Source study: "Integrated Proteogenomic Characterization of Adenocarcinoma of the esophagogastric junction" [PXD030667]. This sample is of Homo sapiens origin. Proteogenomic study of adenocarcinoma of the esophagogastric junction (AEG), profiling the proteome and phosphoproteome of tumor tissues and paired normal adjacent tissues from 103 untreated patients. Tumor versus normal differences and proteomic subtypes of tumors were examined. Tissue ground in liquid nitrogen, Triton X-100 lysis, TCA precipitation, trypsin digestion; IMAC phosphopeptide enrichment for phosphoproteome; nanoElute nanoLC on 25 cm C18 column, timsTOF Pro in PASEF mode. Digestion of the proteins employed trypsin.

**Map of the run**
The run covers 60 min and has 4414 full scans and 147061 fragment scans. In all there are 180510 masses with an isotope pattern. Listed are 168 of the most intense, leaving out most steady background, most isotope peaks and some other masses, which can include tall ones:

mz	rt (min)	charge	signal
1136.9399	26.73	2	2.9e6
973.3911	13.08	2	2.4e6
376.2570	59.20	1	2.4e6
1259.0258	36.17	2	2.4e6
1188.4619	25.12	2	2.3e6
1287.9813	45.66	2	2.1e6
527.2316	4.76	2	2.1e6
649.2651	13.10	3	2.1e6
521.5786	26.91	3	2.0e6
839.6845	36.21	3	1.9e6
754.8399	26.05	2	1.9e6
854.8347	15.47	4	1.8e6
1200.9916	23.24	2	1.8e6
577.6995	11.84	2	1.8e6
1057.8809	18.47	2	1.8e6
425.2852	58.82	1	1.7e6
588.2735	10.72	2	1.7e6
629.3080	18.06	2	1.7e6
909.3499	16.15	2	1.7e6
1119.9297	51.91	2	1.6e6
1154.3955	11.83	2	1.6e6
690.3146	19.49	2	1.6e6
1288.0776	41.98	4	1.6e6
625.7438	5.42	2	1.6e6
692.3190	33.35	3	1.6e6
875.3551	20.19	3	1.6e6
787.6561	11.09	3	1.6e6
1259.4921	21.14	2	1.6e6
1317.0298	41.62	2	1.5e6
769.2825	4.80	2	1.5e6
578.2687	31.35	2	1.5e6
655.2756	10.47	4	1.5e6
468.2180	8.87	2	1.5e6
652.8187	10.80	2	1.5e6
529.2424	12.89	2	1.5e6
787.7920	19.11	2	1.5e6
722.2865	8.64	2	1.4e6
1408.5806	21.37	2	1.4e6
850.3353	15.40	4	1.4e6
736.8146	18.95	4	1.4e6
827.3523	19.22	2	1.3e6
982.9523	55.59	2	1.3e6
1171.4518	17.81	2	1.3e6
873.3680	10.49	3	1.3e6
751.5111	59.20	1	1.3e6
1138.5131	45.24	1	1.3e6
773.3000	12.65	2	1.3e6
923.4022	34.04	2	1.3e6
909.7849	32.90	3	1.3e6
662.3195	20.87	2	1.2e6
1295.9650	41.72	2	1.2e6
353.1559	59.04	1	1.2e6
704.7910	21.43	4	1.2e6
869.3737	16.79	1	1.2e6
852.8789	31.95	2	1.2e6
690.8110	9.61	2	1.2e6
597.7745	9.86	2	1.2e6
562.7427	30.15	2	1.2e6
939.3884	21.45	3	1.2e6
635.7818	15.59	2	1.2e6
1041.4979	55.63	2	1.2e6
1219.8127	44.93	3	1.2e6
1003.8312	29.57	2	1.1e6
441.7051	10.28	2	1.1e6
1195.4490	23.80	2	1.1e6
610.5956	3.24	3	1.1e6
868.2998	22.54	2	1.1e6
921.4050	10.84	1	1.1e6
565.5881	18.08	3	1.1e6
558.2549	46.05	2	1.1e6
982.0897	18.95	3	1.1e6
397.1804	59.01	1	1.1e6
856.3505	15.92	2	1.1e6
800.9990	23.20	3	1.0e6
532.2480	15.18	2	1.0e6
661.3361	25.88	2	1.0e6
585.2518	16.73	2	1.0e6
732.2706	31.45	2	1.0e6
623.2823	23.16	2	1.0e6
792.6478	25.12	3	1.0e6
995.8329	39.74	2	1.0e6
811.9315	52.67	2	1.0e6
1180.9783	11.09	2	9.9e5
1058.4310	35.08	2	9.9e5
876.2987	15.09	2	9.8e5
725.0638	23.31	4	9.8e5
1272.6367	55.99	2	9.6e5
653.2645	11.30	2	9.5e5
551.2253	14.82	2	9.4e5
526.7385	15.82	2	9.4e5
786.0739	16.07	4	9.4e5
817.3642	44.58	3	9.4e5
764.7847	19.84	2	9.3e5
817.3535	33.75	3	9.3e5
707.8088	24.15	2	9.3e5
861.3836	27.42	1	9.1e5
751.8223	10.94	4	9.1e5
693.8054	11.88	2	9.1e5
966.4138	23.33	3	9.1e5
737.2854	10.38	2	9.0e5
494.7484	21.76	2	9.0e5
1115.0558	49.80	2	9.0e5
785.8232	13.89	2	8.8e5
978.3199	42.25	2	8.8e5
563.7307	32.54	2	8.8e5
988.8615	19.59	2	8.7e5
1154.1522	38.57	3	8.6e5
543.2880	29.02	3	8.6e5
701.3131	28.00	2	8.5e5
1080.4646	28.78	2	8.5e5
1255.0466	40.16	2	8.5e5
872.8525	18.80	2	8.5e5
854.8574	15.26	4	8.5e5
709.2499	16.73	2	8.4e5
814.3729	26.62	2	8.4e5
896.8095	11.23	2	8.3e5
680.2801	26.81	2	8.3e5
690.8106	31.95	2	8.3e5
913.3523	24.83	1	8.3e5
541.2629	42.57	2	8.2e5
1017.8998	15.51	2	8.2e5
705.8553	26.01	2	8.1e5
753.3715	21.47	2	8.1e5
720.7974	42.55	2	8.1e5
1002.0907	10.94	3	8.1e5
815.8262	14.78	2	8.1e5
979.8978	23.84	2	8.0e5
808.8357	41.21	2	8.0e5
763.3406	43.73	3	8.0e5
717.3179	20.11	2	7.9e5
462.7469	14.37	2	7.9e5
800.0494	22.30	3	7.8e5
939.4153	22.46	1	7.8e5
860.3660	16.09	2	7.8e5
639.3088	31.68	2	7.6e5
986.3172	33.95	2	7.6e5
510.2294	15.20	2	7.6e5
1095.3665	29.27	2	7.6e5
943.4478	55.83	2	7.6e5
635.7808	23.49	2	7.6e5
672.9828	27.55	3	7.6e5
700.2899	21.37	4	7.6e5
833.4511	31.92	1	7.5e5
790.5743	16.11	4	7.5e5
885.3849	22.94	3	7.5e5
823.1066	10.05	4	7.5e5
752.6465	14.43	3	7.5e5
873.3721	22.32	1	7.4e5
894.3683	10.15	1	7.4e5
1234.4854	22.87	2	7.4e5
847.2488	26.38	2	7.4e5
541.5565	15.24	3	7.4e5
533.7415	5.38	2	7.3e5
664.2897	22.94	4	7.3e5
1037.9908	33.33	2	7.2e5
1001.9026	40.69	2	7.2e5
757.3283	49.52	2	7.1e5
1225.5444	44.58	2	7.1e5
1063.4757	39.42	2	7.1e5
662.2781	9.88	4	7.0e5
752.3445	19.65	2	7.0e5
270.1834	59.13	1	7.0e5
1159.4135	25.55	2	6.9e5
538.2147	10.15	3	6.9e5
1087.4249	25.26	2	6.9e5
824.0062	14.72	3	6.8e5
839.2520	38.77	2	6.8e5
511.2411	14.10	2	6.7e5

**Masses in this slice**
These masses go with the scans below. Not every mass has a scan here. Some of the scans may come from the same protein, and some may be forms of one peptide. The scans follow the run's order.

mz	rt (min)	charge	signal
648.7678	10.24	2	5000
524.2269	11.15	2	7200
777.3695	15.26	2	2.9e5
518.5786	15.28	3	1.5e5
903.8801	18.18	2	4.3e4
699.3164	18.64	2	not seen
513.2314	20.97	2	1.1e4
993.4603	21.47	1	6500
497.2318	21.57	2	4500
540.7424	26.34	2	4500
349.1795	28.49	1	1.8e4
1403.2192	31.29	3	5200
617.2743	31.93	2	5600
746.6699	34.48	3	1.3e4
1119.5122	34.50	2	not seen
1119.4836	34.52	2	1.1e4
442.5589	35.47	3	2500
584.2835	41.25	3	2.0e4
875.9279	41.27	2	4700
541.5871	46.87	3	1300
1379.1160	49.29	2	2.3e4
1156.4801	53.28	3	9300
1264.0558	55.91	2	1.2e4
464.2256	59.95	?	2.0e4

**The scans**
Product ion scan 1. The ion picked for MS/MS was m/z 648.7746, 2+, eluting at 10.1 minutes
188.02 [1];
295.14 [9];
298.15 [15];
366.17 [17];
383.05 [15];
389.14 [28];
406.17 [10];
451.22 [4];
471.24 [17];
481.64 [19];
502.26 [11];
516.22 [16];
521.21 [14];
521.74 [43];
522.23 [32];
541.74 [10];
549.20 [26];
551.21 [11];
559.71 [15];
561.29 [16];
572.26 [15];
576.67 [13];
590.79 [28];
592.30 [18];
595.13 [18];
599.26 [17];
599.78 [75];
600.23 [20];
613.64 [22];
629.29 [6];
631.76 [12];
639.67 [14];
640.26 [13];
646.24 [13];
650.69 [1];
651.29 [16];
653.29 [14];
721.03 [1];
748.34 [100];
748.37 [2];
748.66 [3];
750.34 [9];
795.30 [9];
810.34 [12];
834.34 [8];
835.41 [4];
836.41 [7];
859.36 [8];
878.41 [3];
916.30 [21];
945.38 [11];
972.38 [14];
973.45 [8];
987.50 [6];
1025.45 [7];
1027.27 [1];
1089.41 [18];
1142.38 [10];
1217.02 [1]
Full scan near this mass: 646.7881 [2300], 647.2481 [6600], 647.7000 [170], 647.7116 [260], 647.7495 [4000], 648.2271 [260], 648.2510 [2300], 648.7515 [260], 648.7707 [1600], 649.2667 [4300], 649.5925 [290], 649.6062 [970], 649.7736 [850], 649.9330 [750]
Matched peaks: {"651.29": "y7", "748.34": "y8 +P", "973.45": "y10 +PQ", "549.20": "b5", "521.74": "y11-H3PO4 2+", "521.21": "a5", "599.78": "precursor-H3PO4 2+", "640.26": "precursor-NH3 2+"}
Call: VGS[Phospho]PQPSSSGGEK (confidence 90%)
From: ATP-dependent DNA helicase Q4 (RECQL4, O94761)

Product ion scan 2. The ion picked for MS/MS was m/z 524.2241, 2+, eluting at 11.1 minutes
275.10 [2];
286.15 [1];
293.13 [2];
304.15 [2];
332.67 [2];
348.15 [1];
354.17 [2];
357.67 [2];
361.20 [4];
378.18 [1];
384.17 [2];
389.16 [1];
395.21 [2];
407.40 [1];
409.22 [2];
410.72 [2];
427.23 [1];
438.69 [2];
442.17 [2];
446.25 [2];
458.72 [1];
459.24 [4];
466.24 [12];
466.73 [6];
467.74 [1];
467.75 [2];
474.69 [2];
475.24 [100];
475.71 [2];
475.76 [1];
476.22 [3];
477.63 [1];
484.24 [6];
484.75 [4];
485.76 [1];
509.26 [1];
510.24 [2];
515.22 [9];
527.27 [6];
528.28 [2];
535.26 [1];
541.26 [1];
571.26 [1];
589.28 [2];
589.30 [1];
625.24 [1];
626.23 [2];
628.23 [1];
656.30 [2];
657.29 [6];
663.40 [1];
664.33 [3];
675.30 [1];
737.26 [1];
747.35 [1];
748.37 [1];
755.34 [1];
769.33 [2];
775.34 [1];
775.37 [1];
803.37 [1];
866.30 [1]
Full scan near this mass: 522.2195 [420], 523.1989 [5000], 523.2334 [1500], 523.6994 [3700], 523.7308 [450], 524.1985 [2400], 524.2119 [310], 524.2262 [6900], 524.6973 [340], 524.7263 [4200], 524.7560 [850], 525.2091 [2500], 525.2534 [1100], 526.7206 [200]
Matched peaks: no assignments
Call: not identified

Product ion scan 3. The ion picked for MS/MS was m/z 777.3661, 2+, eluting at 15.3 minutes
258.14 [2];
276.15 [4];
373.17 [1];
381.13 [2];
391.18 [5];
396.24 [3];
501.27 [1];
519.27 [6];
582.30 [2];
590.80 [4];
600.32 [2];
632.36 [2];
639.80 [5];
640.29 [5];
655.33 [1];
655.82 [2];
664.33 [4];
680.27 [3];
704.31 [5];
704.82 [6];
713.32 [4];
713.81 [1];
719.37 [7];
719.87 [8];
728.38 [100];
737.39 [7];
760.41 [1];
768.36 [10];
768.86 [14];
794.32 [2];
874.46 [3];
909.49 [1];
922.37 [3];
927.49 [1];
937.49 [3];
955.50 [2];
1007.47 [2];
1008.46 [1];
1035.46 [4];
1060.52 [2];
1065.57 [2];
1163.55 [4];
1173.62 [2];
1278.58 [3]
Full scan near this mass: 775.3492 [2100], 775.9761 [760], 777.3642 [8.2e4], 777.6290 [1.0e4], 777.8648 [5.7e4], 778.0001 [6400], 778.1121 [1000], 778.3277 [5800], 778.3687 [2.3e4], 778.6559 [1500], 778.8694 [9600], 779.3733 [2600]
Matched peaks: {"276.15": "y2 +EK", "391.18": "y3 +D", "519.27": "y4 +K", "632.36": "y5 +I", "760.41": "y6 +Q", "874.46": "y7 +N", "1060.52": "y9 +GE", "1173.62": "y10 +I", "381.13": "b3 +RGS[Phospho]", "680.27": "b6 +IGE", "794.32": "b7 +N", "922.37": "b8 +Q", "1035.46": "b9 +I", "1163.55": "b10 +K", "1278.58": "b11 +D", "639.80": "b11 2+", "704.31": "b12 2+ +E", "258.14": "y2-H2O", "373.17": "y3-H2O", "501.27": "y4-H2O", "396.24": "b4-H3PO4", "582.30": "b6-H3PO4", "937.49": "b9-H3PO4", "1065.57": "b10-H3PO4", "590.80": "b11-H3PO4 2+", "655.33": "b12-H3PO4 2+", "1007.47": "a9", "728.38": "precursor-H3PO4 2+", "768.36": "precursor-H2O 2+", "768.86": "precursor-NH3 2+", "640.29": "b11 2+ isotope", "655.82": "b12-H3PO4 2+ isotope", "704.82": "b12 2+ isotope"}
Call: RGS[Phospho]IGENQIKDEK (confidence 99%)
From: Isoform 4 of Caldesmon (CALD1, Q05682-4)

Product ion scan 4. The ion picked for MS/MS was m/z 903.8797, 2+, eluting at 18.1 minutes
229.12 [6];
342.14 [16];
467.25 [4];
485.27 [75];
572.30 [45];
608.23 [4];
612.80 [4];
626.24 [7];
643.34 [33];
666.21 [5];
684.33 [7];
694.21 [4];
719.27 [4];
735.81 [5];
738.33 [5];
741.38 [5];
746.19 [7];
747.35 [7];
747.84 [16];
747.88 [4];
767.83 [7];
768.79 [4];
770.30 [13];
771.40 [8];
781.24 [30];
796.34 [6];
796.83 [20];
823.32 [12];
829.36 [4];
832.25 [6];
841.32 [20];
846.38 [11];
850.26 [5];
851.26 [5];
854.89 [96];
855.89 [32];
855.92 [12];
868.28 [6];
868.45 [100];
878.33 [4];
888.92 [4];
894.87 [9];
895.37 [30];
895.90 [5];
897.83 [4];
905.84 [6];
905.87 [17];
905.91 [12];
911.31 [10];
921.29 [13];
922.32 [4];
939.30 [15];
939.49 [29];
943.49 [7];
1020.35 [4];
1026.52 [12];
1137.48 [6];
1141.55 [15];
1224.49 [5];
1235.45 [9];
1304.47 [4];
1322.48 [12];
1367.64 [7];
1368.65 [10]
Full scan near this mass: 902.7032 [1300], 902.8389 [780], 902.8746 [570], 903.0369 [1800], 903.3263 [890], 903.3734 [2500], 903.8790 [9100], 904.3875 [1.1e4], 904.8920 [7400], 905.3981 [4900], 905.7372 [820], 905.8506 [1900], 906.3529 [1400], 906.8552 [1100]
Matched peaks: {"485.27": "y5", "572.30": "y6 +S", "643.34": "y7 +A", "771.40": "y8 +Q", "868.45": "y9 +P", "939.49": "y10 +A", "1026.52": "y11 +S", "1141.55": "y12 +D", "1367.64": "y14 +PE", "684.33": "y14 2+", "767.83": "y15 2+ +S[Phospho]", "796.34": "y16 2+ +G", "666.21": "b6", "781.24": "b7 +D", "868.28": "b8 +S", "939.30": "b9 +A", "1235.45": "b12 +PQA", "1322.48": "b13 +S", "747.35": "y16-H3PO4 2+", "342.14": "b4-H3PO4", "770.30": "b8-H3PO4", "850.26": "b8-H2O", "851.26": "b8-NH3", "841.32": "b9-H3PO4", "921.29": "b9-H2O", "1137.48": "b12-H3PO4", "1224.49": "b13-H3PO4", "1304.47": "b13-H2O", "911.31": "a9", "854.89": "precursor-H3PO4 2+", "894.87": "precursor-H2O 2+", "895.37": "precursor-NH3 2+", "1368.65": "y14 isotope"}
Call: SQGS[Phospho]PEDSAPQASPGPSK (confidence 98%)
From: GEM-interacting protein (GMIP, Q9P107)

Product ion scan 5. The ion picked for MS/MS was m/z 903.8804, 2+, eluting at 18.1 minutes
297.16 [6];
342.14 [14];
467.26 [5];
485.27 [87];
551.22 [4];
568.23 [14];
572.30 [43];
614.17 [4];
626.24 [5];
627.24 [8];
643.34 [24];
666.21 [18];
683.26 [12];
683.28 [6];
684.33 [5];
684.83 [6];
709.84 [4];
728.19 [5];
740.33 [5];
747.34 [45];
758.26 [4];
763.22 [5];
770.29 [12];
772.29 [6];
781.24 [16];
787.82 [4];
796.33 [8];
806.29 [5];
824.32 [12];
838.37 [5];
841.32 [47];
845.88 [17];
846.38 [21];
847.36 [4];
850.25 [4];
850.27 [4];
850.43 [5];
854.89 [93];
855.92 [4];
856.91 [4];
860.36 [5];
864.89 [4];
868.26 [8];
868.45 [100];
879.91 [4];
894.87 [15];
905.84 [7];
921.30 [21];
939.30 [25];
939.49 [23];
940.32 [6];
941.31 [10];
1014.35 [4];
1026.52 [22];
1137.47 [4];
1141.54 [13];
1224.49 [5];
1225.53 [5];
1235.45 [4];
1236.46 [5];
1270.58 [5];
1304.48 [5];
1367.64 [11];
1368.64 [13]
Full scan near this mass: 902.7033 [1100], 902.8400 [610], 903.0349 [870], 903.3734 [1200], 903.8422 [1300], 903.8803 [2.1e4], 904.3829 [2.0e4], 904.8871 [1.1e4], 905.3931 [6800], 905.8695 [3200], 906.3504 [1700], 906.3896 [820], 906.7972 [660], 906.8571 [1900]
The same precursor as scan 4 and at about the same time. The peaks in common include that scan's y7, y9, y10, y11, y12, y14, y14 2+ and y16 2+.
Matched peaks: {"485.27": "y5", "572.30": "y6 +S", "643.34": "y7 +A", "868.45": "y9 +PQ", "939.49": "y10 +A", "1026.52": "y11 +S", "1141.54": "y12 +D", "1270.58": "y13 +E", "1367.64": "y14 +P", "684.33": "y14 2+", "796.33": "y16 2+ +GS[Phospho]", "860.36": "y17 2+ +Q", "666.21": "b6", "781.24": "b7 +D", "868.26": "b8 +S", "939.30": "b9 +A", "1235.45": "b12 +PQA", "467.26": "y5-H2O", "850.43": "y9-H2O", "747.34": "y16-H3PO4 2+", "787.82": "y16-NH3 2+", "342.14": "b4-H3PO4", "568.23": "b6-H3PO4", "683.26": "b7-H3PO4", "763.22": "b7-H2O", "770.29": "b8-H3PO4", "841.32": "b9-H3PO4", "921.30": "b9-H2O", "1137.47": "b12-H3PO4", "1304.48": "b13-H2O", "854.89": "precursor-H3PO4 2+", "894.87": "precursor-H2O 2+", "297.16": "int. APQ", "684.83": "y14 2+ isotope", "1236.46": "b12 isotope", "1368.64": "y14 isotope"}
Call: SQGS[Phospho]PEDSAPQASPGPSK (confidence 99%)
From: GEM-interacting protein (GMIP, Q9P107)

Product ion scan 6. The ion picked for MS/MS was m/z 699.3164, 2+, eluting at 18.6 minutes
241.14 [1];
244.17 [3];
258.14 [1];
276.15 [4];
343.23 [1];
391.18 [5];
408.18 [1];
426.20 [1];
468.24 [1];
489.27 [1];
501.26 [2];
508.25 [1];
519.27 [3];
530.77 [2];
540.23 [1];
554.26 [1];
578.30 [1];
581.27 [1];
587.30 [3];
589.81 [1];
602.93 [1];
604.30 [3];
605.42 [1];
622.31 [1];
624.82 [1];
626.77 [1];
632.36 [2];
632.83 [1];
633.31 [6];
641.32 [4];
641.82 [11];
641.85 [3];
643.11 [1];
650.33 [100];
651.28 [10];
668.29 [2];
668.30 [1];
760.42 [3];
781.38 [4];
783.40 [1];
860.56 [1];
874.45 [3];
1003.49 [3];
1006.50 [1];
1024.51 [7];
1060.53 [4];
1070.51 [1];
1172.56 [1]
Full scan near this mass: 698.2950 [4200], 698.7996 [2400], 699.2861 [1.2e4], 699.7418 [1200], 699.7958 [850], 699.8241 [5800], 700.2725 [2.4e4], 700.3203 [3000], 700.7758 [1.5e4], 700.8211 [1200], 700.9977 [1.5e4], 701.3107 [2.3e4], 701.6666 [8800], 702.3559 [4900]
Compared with scan 3, the neutral mass is about 156.10 Da lighter. The peaks in common include that scan's y2, y3, y4, y5, y6, y7 and y9.
Matched peaks: {"276.15": "y2 +EK", "391.18": "y3 +D", "519.27": "y4 +K", "632.36": "y5 +I", "760.42": "y6 +Q", "874.45": "y7 +N", "1003.49": "y8 +E", "1060.53": "y9 +G", "530.77": "y9 2+", "587.30": "y10 2+ +I", "258.14": "y2-H2O", "501.26": "y4-H2O", "578.30": "y10-H2O 2+", "426.20": "b5-H3PO4", "540.23": "b6-H3PO4", "668.30": "b7-H3PO4", "781.38": "b8-H3PO4", "1024.51": "b10-H3PO4", "650.33": "precursor-H3PO4 2+"}
Call: GS[Phospho]IGENQIKDEK (confidence 99%)
From: Isoform 4 of Caldesmon (CALD1, Q05682-4)

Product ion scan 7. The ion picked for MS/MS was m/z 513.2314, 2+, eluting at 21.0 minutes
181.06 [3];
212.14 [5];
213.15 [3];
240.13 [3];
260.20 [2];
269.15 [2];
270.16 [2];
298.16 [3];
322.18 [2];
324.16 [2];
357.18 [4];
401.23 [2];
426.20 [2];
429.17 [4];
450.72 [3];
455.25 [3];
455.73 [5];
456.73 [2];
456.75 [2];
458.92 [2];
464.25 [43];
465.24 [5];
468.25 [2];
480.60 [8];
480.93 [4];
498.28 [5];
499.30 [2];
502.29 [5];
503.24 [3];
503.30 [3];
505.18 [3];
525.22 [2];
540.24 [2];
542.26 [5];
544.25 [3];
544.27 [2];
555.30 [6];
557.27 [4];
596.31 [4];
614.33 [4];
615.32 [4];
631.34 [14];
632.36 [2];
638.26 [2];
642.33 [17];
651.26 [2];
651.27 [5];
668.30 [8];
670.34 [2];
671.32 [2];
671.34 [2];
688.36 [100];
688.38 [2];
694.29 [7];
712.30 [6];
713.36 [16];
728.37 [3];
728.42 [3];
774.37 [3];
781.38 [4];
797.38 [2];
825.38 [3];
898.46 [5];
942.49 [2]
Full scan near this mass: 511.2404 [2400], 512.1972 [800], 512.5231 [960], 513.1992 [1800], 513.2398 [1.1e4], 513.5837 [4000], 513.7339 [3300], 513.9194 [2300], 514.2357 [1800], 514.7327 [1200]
Matched peaks: {"260.20": "y2 +IK", "502.29": "y4 +NQ", "631.34": "y5 +E", "688.36": "y6 +G", "401.23": "y7 2+ +I", "670.34": "y6-H2O", "671.34": "y6-NH3", "240.13": "b3-H3PO4", "426.20": "b5-H3PO4", "540.24": "b6-H3PO4", "668.30": "b7-H3PO4", "781.38": "b8-H3PO4", "464.25": "precursor-H3PO4 2+", "429.17": "int. GENQ"}
Call: GS[Phospho]IGENQIK (confidence 99%)
From: Isoform 4 of Caldesmon (CALD1, Q05682-4)

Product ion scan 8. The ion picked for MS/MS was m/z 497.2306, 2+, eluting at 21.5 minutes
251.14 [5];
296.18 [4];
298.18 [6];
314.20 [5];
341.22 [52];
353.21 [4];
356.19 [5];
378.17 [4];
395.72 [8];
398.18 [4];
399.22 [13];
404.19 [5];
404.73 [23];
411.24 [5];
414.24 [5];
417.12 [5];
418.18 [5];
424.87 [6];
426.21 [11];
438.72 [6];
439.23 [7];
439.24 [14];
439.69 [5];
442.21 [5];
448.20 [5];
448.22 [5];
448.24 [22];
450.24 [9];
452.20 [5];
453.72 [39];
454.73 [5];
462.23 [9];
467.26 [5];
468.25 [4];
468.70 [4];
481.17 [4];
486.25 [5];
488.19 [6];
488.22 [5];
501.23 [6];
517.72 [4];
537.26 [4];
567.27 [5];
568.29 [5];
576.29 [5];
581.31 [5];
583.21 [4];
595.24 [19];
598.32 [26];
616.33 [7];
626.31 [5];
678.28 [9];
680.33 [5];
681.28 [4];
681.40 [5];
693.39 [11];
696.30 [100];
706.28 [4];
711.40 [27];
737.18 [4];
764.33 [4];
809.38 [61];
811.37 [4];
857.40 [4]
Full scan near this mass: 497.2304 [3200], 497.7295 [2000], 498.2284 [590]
Matched peaks: {"341.22": "y3 +PPK", "595.24": "y5 +SS[Phospho]", "696.30": "y6 +T", "809.38": "y7 +I", "453.72": "y8 2+ +P", "298.18": "b3 +SPI", "399.22": "b4 +T", "486.25": "b5 +S", "598.32": "y6-H3PO4", "678.28": "y6-H2O", "711.40": "y7-H3PO4", "404.73": "y8-H3PO4 2+", "468.25": "b5-H2O", "448.24": "precursor-H3PO4 2+", "488.22": "precursor-H2O 2+"}
Call: SPITSS[Phospho]PPK (confidence 90%) / SPITS[Phospho]SPPK (confidence 10%)
From: Protein lin-52 homolog (LIN52, Q52LA3)

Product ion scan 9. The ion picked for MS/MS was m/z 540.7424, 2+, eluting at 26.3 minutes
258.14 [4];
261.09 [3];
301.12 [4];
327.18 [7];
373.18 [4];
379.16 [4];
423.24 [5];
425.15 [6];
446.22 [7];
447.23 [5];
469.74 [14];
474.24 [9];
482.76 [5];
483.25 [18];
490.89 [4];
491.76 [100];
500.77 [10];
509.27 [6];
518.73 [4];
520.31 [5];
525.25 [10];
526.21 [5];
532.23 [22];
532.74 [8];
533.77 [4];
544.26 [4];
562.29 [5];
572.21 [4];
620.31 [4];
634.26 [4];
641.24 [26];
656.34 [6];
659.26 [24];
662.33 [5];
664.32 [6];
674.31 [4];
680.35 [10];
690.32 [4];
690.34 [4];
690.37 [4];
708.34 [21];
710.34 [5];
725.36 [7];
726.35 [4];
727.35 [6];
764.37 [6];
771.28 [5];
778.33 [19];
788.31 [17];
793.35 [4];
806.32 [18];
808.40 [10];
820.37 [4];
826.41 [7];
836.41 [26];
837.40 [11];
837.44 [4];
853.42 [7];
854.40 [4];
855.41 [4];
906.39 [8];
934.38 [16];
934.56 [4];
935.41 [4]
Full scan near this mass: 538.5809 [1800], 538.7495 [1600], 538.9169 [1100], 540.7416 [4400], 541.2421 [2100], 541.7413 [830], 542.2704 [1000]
Matched peaks: {"509.27": "y4", "656.34": "y5 +F", "425.15": "b3 +RTS[Phospho]", "572.21": "b4 +F", "659.26": "b5 +S", "806.32": "b6 +F", "934.38": "b7 +Q", "258.14": "y2-NH3", "725.36": "y6-H3PO4", "826.41": "y7-H3PO4", "906.39": "y7-H2O", "327.18": "b3-H3PO4", "474.24": "b4-H3PO4", "641.24": "b5-H2O", "708.34": "b6-H3PO4", "788.31": "b6-H2O", "836.41": "b7-H3PO4", "778.33": "a6", "491.76": "precursor-H3PO4 2+", "532.23": "precursor-NH3 2+"}
Call: RTS[Phospho]FSFQK (confidence 85%) / RT[Phospho]SFSFQK (confidence 15%)
From: Target of rapamycin complex 2 subunit MAPKAP1 (MAPKAP1, Q9BPZ7)

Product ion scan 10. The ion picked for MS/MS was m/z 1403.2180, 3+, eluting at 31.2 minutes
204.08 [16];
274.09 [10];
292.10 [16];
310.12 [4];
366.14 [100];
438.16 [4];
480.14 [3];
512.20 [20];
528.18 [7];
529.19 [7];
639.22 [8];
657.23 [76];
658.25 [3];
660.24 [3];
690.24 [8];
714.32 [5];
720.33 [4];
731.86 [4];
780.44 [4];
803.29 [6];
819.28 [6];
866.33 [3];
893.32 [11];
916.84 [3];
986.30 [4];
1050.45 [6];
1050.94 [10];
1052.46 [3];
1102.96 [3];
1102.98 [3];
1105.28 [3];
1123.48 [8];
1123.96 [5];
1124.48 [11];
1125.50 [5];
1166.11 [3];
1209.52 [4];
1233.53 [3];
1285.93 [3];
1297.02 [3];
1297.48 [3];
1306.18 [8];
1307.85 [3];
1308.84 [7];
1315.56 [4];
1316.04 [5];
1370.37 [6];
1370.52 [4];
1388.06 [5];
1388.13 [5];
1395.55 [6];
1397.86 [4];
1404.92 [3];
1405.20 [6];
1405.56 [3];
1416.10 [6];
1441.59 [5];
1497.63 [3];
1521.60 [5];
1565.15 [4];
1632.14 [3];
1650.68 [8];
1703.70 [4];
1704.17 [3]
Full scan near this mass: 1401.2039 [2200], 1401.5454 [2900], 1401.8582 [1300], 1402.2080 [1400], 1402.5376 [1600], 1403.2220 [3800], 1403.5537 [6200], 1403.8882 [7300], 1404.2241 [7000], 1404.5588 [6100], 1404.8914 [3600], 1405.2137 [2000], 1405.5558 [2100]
Matched peaks: no assignments
Call: unidentified

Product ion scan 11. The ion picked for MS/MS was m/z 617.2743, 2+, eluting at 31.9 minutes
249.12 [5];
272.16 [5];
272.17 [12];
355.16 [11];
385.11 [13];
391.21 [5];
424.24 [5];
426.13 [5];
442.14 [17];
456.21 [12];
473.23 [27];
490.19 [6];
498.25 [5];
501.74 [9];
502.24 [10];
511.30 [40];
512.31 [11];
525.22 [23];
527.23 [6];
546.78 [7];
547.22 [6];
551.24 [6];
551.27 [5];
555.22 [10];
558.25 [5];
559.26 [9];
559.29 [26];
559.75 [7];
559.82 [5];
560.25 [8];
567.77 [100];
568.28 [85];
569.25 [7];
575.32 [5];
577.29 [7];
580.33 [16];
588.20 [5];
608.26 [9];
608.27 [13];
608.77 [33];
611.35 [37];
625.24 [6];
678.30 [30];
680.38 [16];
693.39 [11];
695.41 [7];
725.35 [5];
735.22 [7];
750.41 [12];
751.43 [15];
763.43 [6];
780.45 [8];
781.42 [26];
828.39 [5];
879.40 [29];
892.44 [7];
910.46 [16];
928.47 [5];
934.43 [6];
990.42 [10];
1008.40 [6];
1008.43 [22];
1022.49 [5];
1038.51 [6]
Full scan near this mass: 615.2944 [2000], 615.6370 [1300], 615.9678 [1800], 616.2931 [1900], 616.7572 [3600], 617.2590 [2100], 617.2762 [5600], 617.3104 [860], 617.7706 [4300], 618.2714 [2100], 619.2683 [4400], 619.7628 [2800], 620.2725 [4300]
Matched peaks: {"272.17": "y2 +PR", "611.35": "y5 +PEL", "879.40": "y7 +TS[Phospho]", "1008.43": "y8 +E", "355.16": "b3 +PQE", "456.21": "b4 +T", "680.38": "y6-H3PO4", "781.42": "y7-H3PO4", "391.21": "y7-H3PO4 2+", "910.46": "y8-H3PO4", "990.42": "y8-H2O", "1038.51": "y9-H3PO4", "559.75": "y9-H2O 2+", "525.22": "b5-H3PO4", "608.27": "precursor-H2O 2+", "608.77": "precursor-NH3 2+", "560.25": "y9-H2O 2+ isotope"}
Call: PQETS[Phospho]PELPR (confidence 99%)
From: TRAF-type zinc finger domain-containing protein 1 (TRAFD1, O14545)

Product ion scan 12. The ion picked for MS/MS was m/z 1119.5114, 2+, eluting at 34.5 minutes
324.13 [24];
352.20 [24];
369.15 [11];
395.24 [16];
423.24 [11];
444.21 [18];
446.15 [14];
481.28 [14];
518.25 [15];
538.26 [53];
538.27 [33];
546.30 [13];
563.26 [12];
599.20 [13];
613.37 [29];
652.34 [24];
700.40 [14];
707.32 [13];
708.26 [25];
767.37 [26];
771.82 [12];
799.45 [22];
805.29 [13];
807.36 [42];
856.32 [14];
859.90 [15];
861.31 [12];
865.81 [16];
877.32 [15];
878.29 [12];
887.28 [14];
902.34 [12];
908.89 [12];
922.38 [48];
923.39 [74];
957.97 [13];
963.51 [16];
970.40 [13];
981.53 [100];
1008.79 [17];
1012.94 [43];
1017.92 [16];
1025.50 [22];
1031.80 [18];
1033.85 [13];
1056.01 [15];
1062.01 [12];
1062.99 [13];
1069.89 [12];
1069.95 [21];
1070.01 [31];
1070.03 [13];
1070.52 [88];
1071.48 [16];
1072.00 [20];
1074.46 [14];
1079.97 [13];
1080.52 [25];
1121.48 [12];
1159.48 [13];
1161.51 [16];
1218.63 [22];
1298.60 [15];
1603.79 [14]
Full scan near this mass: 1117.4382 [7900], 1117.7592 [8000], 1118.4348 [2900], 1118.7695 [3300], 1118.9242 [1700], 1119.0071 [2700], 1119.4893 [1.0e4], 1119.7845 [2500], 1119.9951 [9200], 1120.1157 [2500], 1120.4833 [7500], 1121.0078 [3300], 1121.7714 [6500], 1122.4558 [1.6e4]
Matched peaks: {"613.37": "y5", "700.40": "y6 +S", "981.53": "y9 +PSP", "352.20": "b3 +TLH", "423.24": "b4 +A", "538.26": "b5 +D", "807.36": "b8 +PGD", "922.38": "b9 +D", "963.51": "y9-H2O", "1218.63": "y12-H3PO4", "1298.60": "y12-H2O", "707.32": "y13-H2O 2+", "1159.48": "b12-H3PO4", "395.24": "a4", "1070.52": "precursor-H3PO4 2+", "324.13": "int. HAD"}
Call: TLHADPGDDPGT[Phospho]PSPSPEVIR (confidence 90%)
From: GEM-interacting protein (GMIP, Q9P107)

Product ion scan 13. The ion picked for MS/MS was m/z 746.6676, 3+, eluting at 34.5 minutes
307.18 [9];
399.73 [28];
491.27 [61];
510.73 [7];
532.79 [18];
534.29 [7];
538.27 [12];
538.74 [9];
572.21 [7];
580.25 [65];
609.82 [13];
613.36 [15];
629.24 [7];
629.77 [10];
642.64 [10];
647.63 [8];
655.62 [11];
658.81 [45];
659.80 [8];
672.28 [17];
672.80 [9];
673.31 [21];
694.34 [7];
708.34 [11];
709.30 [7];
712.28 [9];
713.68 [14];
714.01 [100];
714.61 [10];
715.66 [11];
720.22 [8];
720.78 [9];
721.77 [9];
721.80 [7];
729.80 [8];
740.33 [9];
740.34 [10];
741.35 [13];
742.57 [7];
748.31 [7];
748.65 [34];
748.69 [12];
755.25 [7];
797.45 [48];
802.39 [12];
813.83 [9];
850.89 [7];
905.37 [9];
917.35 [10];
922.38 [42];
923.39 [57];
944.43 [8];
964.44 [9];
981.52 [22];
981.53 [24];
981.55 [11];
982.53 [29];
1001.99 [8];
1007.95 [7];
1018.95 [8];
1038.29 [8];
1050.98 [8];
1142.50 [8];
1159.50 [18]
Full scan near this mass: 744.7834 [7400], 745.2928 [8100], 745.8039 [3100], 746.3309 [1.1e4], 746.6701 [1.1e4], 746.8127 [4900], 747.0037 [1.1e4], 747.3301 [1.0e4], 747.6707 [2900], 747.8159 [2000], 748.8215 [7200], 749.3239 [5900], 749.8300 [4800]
Same neutral mass as scan 12, at another charge and at about the same time. Recurring here: scan 12's b5, b9, y5 and y9.
Matched peaks: {"613.36": "y5", "307.18": "y5 2+", "797.45": "y7 +PS", "981.53": "y9 +PS", "491.27": "y9 2+", "658.81": "y12 2+ +PGT[Phospho]", "538.27": "b5", "922.38": "b9", "538.74": "b11 2+ +PG", "629.24": "b12 2+ +T[Phospho]", "532.79": "y10-H3PO4 2+", "609.82": "y12-H3PO4 2+", "1159.50": "b12-H3PO4", "580.25": "b12-H3PO4 2+", "712.28": "b14-H2O 2+", "917.35": "b18-H2O 2+", "714.01": "precursor-H3PO4 3+", "982.53": "y9 isotope"}
Call: TLHADPGDDPGT[Phospho]PSPSPEVIR (confidence 90%)
From: GEM-interacting protein (GMIP, Q9P107)

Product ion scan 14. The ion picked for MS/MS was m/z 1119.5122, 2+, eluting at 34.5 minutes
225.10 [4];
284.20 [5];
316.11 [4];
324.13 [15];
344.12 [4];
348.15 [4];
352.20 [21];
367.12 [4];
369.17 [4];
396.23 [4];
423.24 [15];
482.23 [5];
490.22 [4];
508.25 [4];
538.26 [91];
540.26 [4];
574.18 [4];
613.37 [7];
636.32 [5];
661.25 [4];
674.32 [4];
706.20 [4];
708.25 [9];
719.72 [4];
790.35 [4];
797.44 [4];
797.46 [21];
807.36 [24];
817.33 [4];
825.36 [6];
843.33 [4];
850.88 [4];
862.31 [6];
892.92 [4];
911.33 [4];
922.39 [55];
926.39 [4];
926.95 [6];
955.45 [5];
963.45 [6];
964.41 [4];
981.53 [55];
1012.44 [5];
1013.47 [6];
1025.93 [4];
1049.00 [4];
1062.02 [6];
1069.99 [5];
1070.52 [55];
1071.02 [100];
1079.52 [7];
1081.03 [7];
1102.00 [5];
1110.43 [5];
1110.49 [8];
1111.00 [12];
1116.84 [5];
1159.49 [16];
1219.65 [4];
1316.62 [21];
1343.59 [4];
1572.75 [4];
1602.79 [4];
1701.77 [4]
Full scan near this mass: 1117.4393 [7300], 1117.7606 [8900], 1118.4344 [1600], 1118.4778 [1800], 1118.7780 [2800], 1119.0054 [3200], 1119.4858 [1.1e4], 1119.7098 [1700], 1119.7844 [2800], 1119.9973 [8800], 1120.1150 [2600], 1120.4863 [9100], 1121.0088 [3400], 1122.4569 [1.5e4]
Same precursor as scan 12 and at about the same time. Shared peaks include that scan's b3, b4, b5, b8, b9, y5 and y9.
Matched peaks: {"613.37": "y5", "797.46": "y7 +PS", "981.53": "y9 +PS", "1316.62": "y12 +PGT[Phospho]", "850.88": "y16 2+", "1012.44": "y19 2+ +HAD", "352.20": "b3 +TLH", "423.24": "b4 +A", "538.26": "b5 +D", "807.36": "b8 +PGD", "922.39": "b9 +D", "926.39": "b18 2+", "1602.79": "y16-H3PO4", "963.45": "y19-H3PO4 2+", "674.32": "b7-H2O", "1159.49": "b12-H3PO4", "1343.59": "b14-H3PO4", "1070.52": "precursor-H3PO4 2+", "1110.49": "precursor-H2O 2+", "1111.00": "precursor-NH3 2+", "324.13": "int. HAD", "1071.02": "precursor-H3PO4 2+ isotope"}
Call: TLHADPGDDPGT[Phospho]PSPSPEVIR (confidence 99%)
From: GEM-interacting protein (GMIP, Q9P107)

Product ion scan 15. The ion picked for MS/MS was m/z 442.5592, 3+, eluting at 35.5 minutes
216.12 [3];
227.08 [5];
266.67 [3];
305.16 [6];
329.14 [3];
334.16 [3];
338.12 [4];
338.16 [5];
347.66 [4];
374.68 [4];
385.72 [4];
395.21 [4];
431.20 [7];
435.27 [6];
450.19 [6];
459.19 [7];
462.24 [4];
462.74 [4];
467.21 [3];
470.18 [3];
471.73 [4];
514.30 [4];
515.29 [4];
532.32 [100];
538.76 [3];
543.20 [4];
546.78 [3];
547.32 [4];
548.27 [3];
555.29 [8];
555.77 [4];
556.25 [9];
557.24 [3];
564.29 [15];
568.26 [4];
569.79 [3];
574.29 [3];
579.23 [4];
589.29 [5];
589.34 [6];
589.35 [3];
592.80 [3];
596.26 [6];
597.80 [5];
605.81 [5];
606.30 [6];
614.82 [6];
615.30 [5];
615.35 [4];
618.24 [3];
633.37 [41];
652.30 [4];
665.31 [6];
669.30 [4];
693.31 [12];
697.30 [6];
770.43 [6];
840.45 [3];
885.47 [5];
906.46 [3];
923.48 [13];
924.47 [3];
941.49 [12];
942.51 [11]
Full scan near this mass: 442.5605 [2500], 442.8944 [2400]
Matched peaks: no assignments
Call: unknown

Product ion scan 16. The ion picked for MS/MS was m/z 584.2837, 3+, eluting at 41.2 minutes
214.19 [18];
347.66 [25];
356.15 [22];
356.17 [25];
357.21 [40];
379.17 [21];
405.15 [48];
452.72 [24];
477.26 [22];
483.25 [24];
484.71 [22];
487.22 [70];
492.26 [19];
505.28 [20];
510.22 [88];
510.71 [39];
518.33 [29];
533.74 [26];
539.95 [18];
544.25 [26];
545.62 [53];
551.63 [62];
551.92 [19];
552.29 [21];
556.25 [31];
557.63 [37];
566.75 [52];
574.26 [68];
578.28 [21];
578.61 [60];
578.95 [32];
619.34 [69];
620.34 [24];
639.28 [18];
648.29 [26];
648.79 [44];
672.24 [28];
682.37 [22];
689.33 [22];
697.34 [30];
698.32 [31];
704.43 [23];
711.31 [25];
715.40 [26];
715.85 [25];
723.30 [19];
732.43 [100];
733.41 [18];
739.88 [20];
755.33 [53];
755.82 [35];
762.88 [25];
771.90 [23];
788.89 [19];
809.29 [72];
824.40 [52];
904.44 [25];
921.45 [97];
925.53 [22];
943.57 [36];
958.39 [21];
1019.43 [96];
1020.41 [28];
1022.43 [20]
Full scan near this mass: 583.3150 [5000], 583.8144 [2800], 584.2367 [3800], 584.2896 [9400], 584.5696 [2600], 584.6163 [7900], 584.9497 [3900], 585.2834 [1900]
Matched peaks: {"672.24": "y5", "809.29": "y6 +H", "405.15": "y6 2+", "1019.43": "y8 +PL", "510.22": "y8 2+", "566.75": "y9 2+ +L", "648.29": "y10 2+ +Y", "755.33": "y12 2+ +DV", "357.21": "b3 +KID", "619.34": "b5 +VY", "732.43": "b6 +L", "788.89": "b13 2+", "487.22": "y4-H3PO4", "574.26": "y5-H3PO4", "711.31": "y6-H3PO4", "356.17": "y6-H3PO4 2+", "824.40": "y7-H3PO4", "921.45": "y8-H3PO4", "639.28": "y10-H2O 2+", "762.88": "y13-H3PO4 2+", "715.40": "b6-NH3", "925.53": "b8-NH3", "682.37": "b12-H3PO4 2+", "739.88": "b13-H3PO4 2+", "214.19": "a2", "551.63": "precursor-H3PO4 3+", "578.28": "precursor-H2O 3+", "578.61": "precursor-NH3 3+"}
Call: KIDVYLPLHSS[Phospho]QDR (confidence 90%) / KIDVYLPLHS[Phospho]SQDR (confidence 10%)
From: Target of rapamycin complex 2 subunit MAPKAP1 (MAPKAP1, Q9BPZ7)

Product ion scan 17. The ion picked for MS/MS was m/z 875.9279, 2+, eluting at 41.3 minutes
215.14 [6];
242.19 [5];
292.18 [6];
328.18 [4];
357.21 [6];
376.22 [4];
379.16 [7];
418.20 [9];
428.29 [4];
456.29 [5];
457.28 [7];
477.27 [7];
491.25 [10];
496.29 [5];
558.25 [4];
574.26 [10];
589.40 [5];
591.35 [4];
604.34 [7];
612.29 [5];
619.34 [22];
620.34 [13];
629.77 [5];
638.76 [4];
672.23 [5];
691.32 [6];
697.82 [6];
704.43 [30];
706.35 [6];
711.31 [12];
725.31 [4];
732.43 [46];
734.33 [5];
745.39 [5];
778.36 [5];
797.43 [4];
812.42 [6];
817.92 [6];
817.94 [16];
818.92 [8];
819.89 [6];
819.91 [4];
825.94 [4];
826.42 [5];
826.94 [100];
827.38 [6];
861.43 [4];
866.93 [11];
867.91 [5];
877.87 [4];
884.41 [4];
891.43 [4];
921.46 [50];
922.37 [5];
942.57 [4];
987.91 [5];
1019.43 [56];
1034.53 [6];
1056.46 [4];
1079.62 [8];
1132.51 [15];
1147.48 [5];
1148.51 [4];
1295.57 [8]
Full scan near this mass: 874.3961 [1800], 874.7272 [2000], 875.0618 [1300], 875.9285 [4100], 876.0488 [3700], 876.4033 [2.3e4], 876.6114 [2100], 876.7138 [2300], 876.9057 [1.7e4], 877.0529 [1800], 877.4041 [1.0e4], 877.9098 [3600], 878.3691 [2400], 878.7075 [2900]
The same neutral mass as scan 16, at another charge and at about the same time. A modification may sit on another residue here, which would move the fragments between the two sites. Recurring here: scan 16's b3, b5, b6, y5 and y8.
Matched peaks: {"418.20": "y3 +QDR", "672.23": "y5 +S[Phospho]S", "922.37": "y7 +LH", "1019.43": "y8 +P", "1132.51": "y9 +L", "1295.57": "y10 +Y", "697.82": "y11 2+ +V", "242.19": "b2 +KI", "357.21": "b3 +D", "456.29": "b4 +V", "619.34": "b5 +Y", "732.43": "b6 +L", "942.57": "b8 +PL", "1079.62": "b9 +H", "574.26": "y5-H3PO4", "711.31": "y6-H3PO4", "921.46": "y8-H3PO4", "1034.53": "y9-H3PO4", "558.25": "y9-NH3 2+", "706.35": "y12-H3PO4 2+", "428.29": "a4", "591.35": "a5", "704.43": "a6", "826.94": "precursor-H3PO4 2+", "866.93": "precursor-H2O 2+", "376.22": "int. VYL", "491.25": "int. IDVY"}
Call: KIDVYLPLHS[Phospho]SQDR (confidence 55%) / KIDVYLPLHSS[Phospho]QDR (confidence 40%)
From: Target of rapamycin complex 2 subunit MAPKAP1 (MAPKAP1, Q9BPZ7)

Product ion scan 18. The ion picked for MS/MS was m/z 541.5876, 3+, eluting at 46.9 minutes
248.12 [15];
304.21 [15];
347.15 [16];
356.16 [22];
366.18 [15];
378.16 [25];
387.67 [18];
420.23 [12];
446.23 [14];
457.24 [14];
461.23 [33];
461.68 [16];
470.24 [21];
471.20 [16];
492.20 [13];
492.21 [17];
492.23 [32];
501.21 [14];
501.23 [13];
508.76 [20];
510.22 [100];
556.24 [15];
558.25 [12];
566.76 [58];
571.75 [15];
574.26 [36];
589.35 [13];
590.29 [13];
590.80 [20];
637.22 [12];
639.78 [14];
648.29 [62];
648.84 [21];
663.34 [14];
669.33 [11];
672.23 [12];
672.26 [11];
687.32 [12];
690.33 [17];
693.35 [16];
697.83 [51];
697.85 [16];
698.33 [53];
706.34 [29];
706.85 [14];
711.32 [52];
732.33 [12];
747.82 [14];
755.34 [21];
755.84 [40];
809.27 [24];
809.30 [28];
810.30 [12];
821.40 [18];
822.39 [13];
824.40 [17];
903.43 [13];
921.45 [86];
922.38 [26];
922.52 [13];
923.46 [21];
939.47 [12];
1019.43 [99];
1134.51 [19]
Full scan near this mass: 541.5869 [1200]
Relative to scan 16, this peptide measures about 128.09 Da lighter. Recurring here: that scan's y5, y6, y8, y8 2+, y9 2+, y10 2+ and y12 2+.
Matched peaks: {"672.23": "y5", "809.30": "y6 +H", "922.38": "y7 +L", "1019.43": "y8 +P", "510.22": "y8 2+", "566.76": "y9 2+ +L", "648.29": "y10 2+ +Y", "697.83": "y11 2+ +V", "755.34": "y12 2+ +D", "574.26": "y5-H3PO4", "711.32": "y6-H3PO4", "356.16": "y6-H3PO4 2+", "824.40": "y7-H3PO4", "921.45": "y8-H3PO4", "461.23": "y8-H3PO4 2+", "501.21": "y8-H2O 2+", "558.25": "y9-NH3 2+", "639.78": "y10-NH3 2+", "648.84": "y11-H3PO4 2+", "706.34": "y12-H3PO4 2+", "378.16": "int. DVY", "698.33": "y11 2+ isotope"}
Call: IDVYLPLHSS[Phospho]QDR (confidence 55%) / IDVYLPLHS[Phospho]SQDR (confidence 45%)
From: Target of rapamycin complex 2 subunit MAPKAP1 (MAPKAP1, Q9BPZ7)

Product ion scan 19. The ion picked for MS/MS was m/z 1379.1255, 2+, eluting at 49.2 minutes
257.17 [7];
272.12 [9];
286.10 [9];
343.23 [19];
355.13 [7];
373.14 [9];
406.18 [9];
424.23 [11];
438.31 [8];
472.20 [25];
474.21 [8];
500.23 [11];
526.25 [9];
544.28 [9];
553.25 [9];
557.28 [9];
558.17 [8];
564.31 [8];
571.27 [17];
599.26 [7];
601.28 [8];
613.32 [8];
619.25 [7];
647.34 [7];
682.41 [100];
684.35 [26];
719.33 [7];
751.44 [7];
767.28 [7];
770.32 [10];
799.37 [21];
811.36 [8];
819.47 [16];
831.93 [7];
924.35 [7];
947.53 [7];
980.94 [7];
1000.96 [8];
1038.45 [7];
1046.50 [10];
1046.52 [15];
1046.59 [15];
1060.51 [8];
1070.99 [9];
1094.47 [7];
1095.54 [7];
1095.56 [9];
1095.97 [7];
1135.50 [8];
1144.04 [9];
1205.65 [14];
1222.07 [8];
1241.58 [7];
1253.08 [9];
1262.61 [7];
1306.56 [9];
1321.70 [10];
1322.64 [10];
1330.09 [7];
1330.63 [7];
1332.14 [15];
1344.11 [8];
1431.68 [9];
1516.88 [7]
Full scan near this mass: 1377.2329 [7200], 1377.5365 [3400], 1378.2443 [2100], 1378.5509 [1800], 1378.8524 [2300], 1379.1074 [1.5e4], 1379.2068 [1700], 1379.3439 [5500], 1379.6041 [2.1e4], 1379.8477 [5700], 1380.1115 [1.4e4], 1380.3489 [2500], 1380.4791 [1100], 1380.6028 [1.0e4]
Matched peaks: no assignments
Call: not identified

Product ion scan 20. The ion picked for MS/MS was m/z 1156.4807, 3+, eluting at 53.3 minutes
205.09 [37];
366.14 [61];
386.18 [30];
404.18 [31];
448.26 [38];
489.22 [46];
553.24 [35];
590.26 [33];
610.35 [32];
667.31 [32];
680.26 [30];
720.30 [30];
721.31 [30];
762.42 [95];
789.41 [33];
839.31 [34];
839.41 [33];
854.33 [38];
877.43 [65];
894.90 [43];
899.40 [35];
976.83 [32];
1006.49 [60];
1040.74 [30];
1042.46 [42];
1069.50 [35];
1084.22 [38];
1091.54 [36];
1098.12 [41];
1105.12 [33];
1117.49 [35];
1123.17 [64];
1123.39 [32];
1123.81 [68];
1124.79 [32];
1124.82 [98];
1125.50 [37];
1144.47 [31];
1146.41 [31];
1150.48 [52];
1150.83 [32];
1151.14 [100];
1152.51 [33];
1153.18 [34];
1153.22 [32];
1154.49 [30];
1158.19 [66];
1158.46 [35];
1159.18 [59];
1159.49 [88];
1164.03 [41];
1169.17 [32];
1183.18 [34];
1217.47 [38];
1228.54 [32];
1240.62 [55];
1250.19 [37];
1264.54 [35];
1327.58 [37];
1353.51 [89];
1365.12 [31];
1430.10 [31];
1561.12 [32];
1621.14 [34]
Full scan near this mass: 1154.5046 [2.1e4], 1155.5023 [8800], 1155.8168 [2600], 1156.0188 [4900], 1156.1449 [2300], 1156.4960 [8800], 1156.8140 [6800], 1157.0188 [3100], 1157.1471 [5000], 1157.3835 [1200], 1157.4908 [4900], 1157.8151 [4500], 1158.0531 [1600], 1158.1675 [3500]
Matched peaks: {"448.26": "y4", "762.42": "y8", "877.43": "y9 +N[Deamidated]", "1006.49": "y10 +E", "894.90": "y18 2+", "1561.12": "y29 2+", "404.18": "b5", "721.31": "b8 +TES", "1146.41": "b21 2+", "1353.51": "b25 2+", "1123.81": "precursor-H3PO4 3+", "1150.48": "precursor-H2O 3+"}
Call: ASSTGTESS[Phospho]DDFEERDPDLGDGLEN[Deamidated]GLGSPFGK (confidence 80%) / none of these (confidence 20%)
From: GEM-interacting protein (GMIP, Q9P107), if the peptide is right

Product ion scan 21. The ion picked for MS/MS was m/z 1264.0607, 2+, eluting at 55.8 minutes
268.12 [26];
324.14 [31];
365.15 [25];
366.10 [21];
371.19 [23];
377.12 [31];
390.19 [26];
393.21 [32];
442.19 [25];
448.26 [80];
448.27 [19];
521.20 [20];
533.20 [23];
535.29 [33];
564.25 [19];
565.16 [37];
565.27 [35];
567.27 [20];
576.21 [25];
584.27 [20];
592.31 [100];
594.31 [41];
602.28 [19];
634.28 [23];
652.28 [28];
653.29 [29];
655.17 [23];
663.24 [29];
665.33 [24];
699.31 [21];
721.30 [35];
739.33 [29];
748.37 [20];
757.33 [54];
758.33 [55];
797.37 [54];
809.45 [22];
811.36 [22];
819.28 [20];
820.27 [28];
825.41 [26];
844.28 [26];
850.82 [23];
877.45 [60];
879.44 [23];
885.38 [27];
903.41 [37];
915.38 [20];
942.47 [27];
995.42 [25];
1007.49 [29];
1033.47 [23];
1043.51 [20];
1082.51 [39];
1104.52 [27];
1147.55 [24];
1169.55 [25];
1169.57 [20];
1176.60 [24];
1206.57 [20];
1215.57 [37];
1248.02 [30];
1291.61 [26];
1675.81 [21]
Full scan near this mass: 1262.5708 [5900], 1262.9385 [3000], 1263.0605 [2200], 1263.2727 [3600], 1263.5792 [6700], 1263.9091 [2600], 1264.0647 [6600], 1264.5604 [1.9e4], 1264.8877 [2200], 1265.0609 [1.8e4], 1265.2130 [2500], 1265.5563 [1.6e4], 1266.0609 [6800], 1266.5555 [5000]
Matched peaks: {"448.26": "y4", "535.29": "y5 +S", "592.31": "y6 +G", "665.33": "y14-H2O 2+", "663.24": "b6-H2O", "757.33": "b8-H3PO4", "1082.51": "b11-H3PO4"}
Call: S[Phospho]LDSPTSSPDLGDGLENGLGSPFGK (confidence 50%) / SLDS[Phospho]PTSSPDLGDGLENGLGSPFGK (confidence 5%) / none of these (confidence 45%)
From: a variant or close relative of GEM-interacting protein (GMIP, Q9P107), if the peptide is right

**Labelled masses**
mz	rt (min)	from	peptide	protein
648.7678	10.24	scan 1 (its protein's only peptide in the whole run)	VGS[Phospho]PQPSSSGGEK	RECQL4 (rests on one peptide)
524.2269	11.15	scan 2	not assigned	-
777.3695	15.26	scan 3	RGS[Phospho]IGENQIKDEK	CALD1
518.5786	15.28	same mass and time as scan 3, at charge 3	RGS[Phospho]IGENQIKDEK	CALD1
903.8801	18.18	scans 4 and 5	SQGS[Phospho]PEDSAPQASPGPSK	GMIP
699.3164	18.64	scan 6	GS[Phospho]IGENQIKDEK	CALD1
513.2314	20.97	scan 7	GS[Phospho]IGENQIK	CALD1
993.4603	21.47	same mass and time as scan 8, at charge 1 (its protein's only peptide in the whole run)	SPITSS[Phospho]PPK (site uncertain)	LIN52 (rests on one peptide)
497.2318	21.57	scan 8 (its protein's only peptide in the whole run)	SPITSS[Phospho]PPK (site uncertain)	LIN52 (rests on one peptide)
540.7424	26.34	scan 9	RTS[Phospho]FSFQK (site uncertain)	MAPKAP1
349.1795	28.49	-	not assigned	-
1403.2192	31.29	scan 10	not assigned	-
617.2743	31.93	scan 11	PQETS[Phospho]PELPR	TRAFD1
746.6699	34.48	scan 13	TLHADPGDDPGT[Phospho]PSPSPEVIR	GMIP
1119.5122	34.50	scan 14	TLHADPGDDPGT[Phospho]PSPSPEVIR	GMIP
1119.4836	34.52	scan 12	TLHADPGDDPGT[Phospho]PSPSPEVIR	GMIP
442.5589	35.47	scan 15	not assigned	-
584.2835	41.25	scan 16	KIDVYLPLHSS[Phospho]QDR (site uncertain)	MAPKAP1
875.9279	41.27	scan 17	KIDVYLPLHS[Phospho]SQDR (site uncertain)	MAPKAP1
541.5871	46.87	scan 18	IDVYLPLHSS[Phospho]QDR (site uncertain)	MAPKAP1
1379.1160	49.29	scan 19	not assigned	-
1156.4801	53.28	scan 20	ASSTGTESS[Phospho]DDFEERDPDLGDGLEN[Deamidated]GLGSPFGK (uncertain)	GMIP, if the peptide is right
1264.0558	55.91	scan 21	S[Phospho]LDSPTSSPDLGDGLENGLGSPFGK (uncertain)	a variant or close relative of GMIP, if the peptide is right
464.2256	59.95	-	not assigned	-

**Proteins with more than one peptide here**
- Scans 3, 6 and 7: 3 peptides of Isoform 4 of Caldesmon (CALD1, Q05682-4). These scans cover residues 200-212 of its 538 residues.
- Scans 4, 5, 12, 13 and 14: 2 peptides of GEM-interacting protein (GMIP, Q9P107). These scans cover residues 231-248 and 649-669 of its 970 residues. Scans 20 and 21 may belong here too.
- Scans 9, 16, 17 and 18: 3 peptides of Target of rapamycin complex 2 subunit MAPKAP1 (MAPKAP1, Q9BPZ7). These scans cover residues 176-189 and 508-515 of its 522 residues.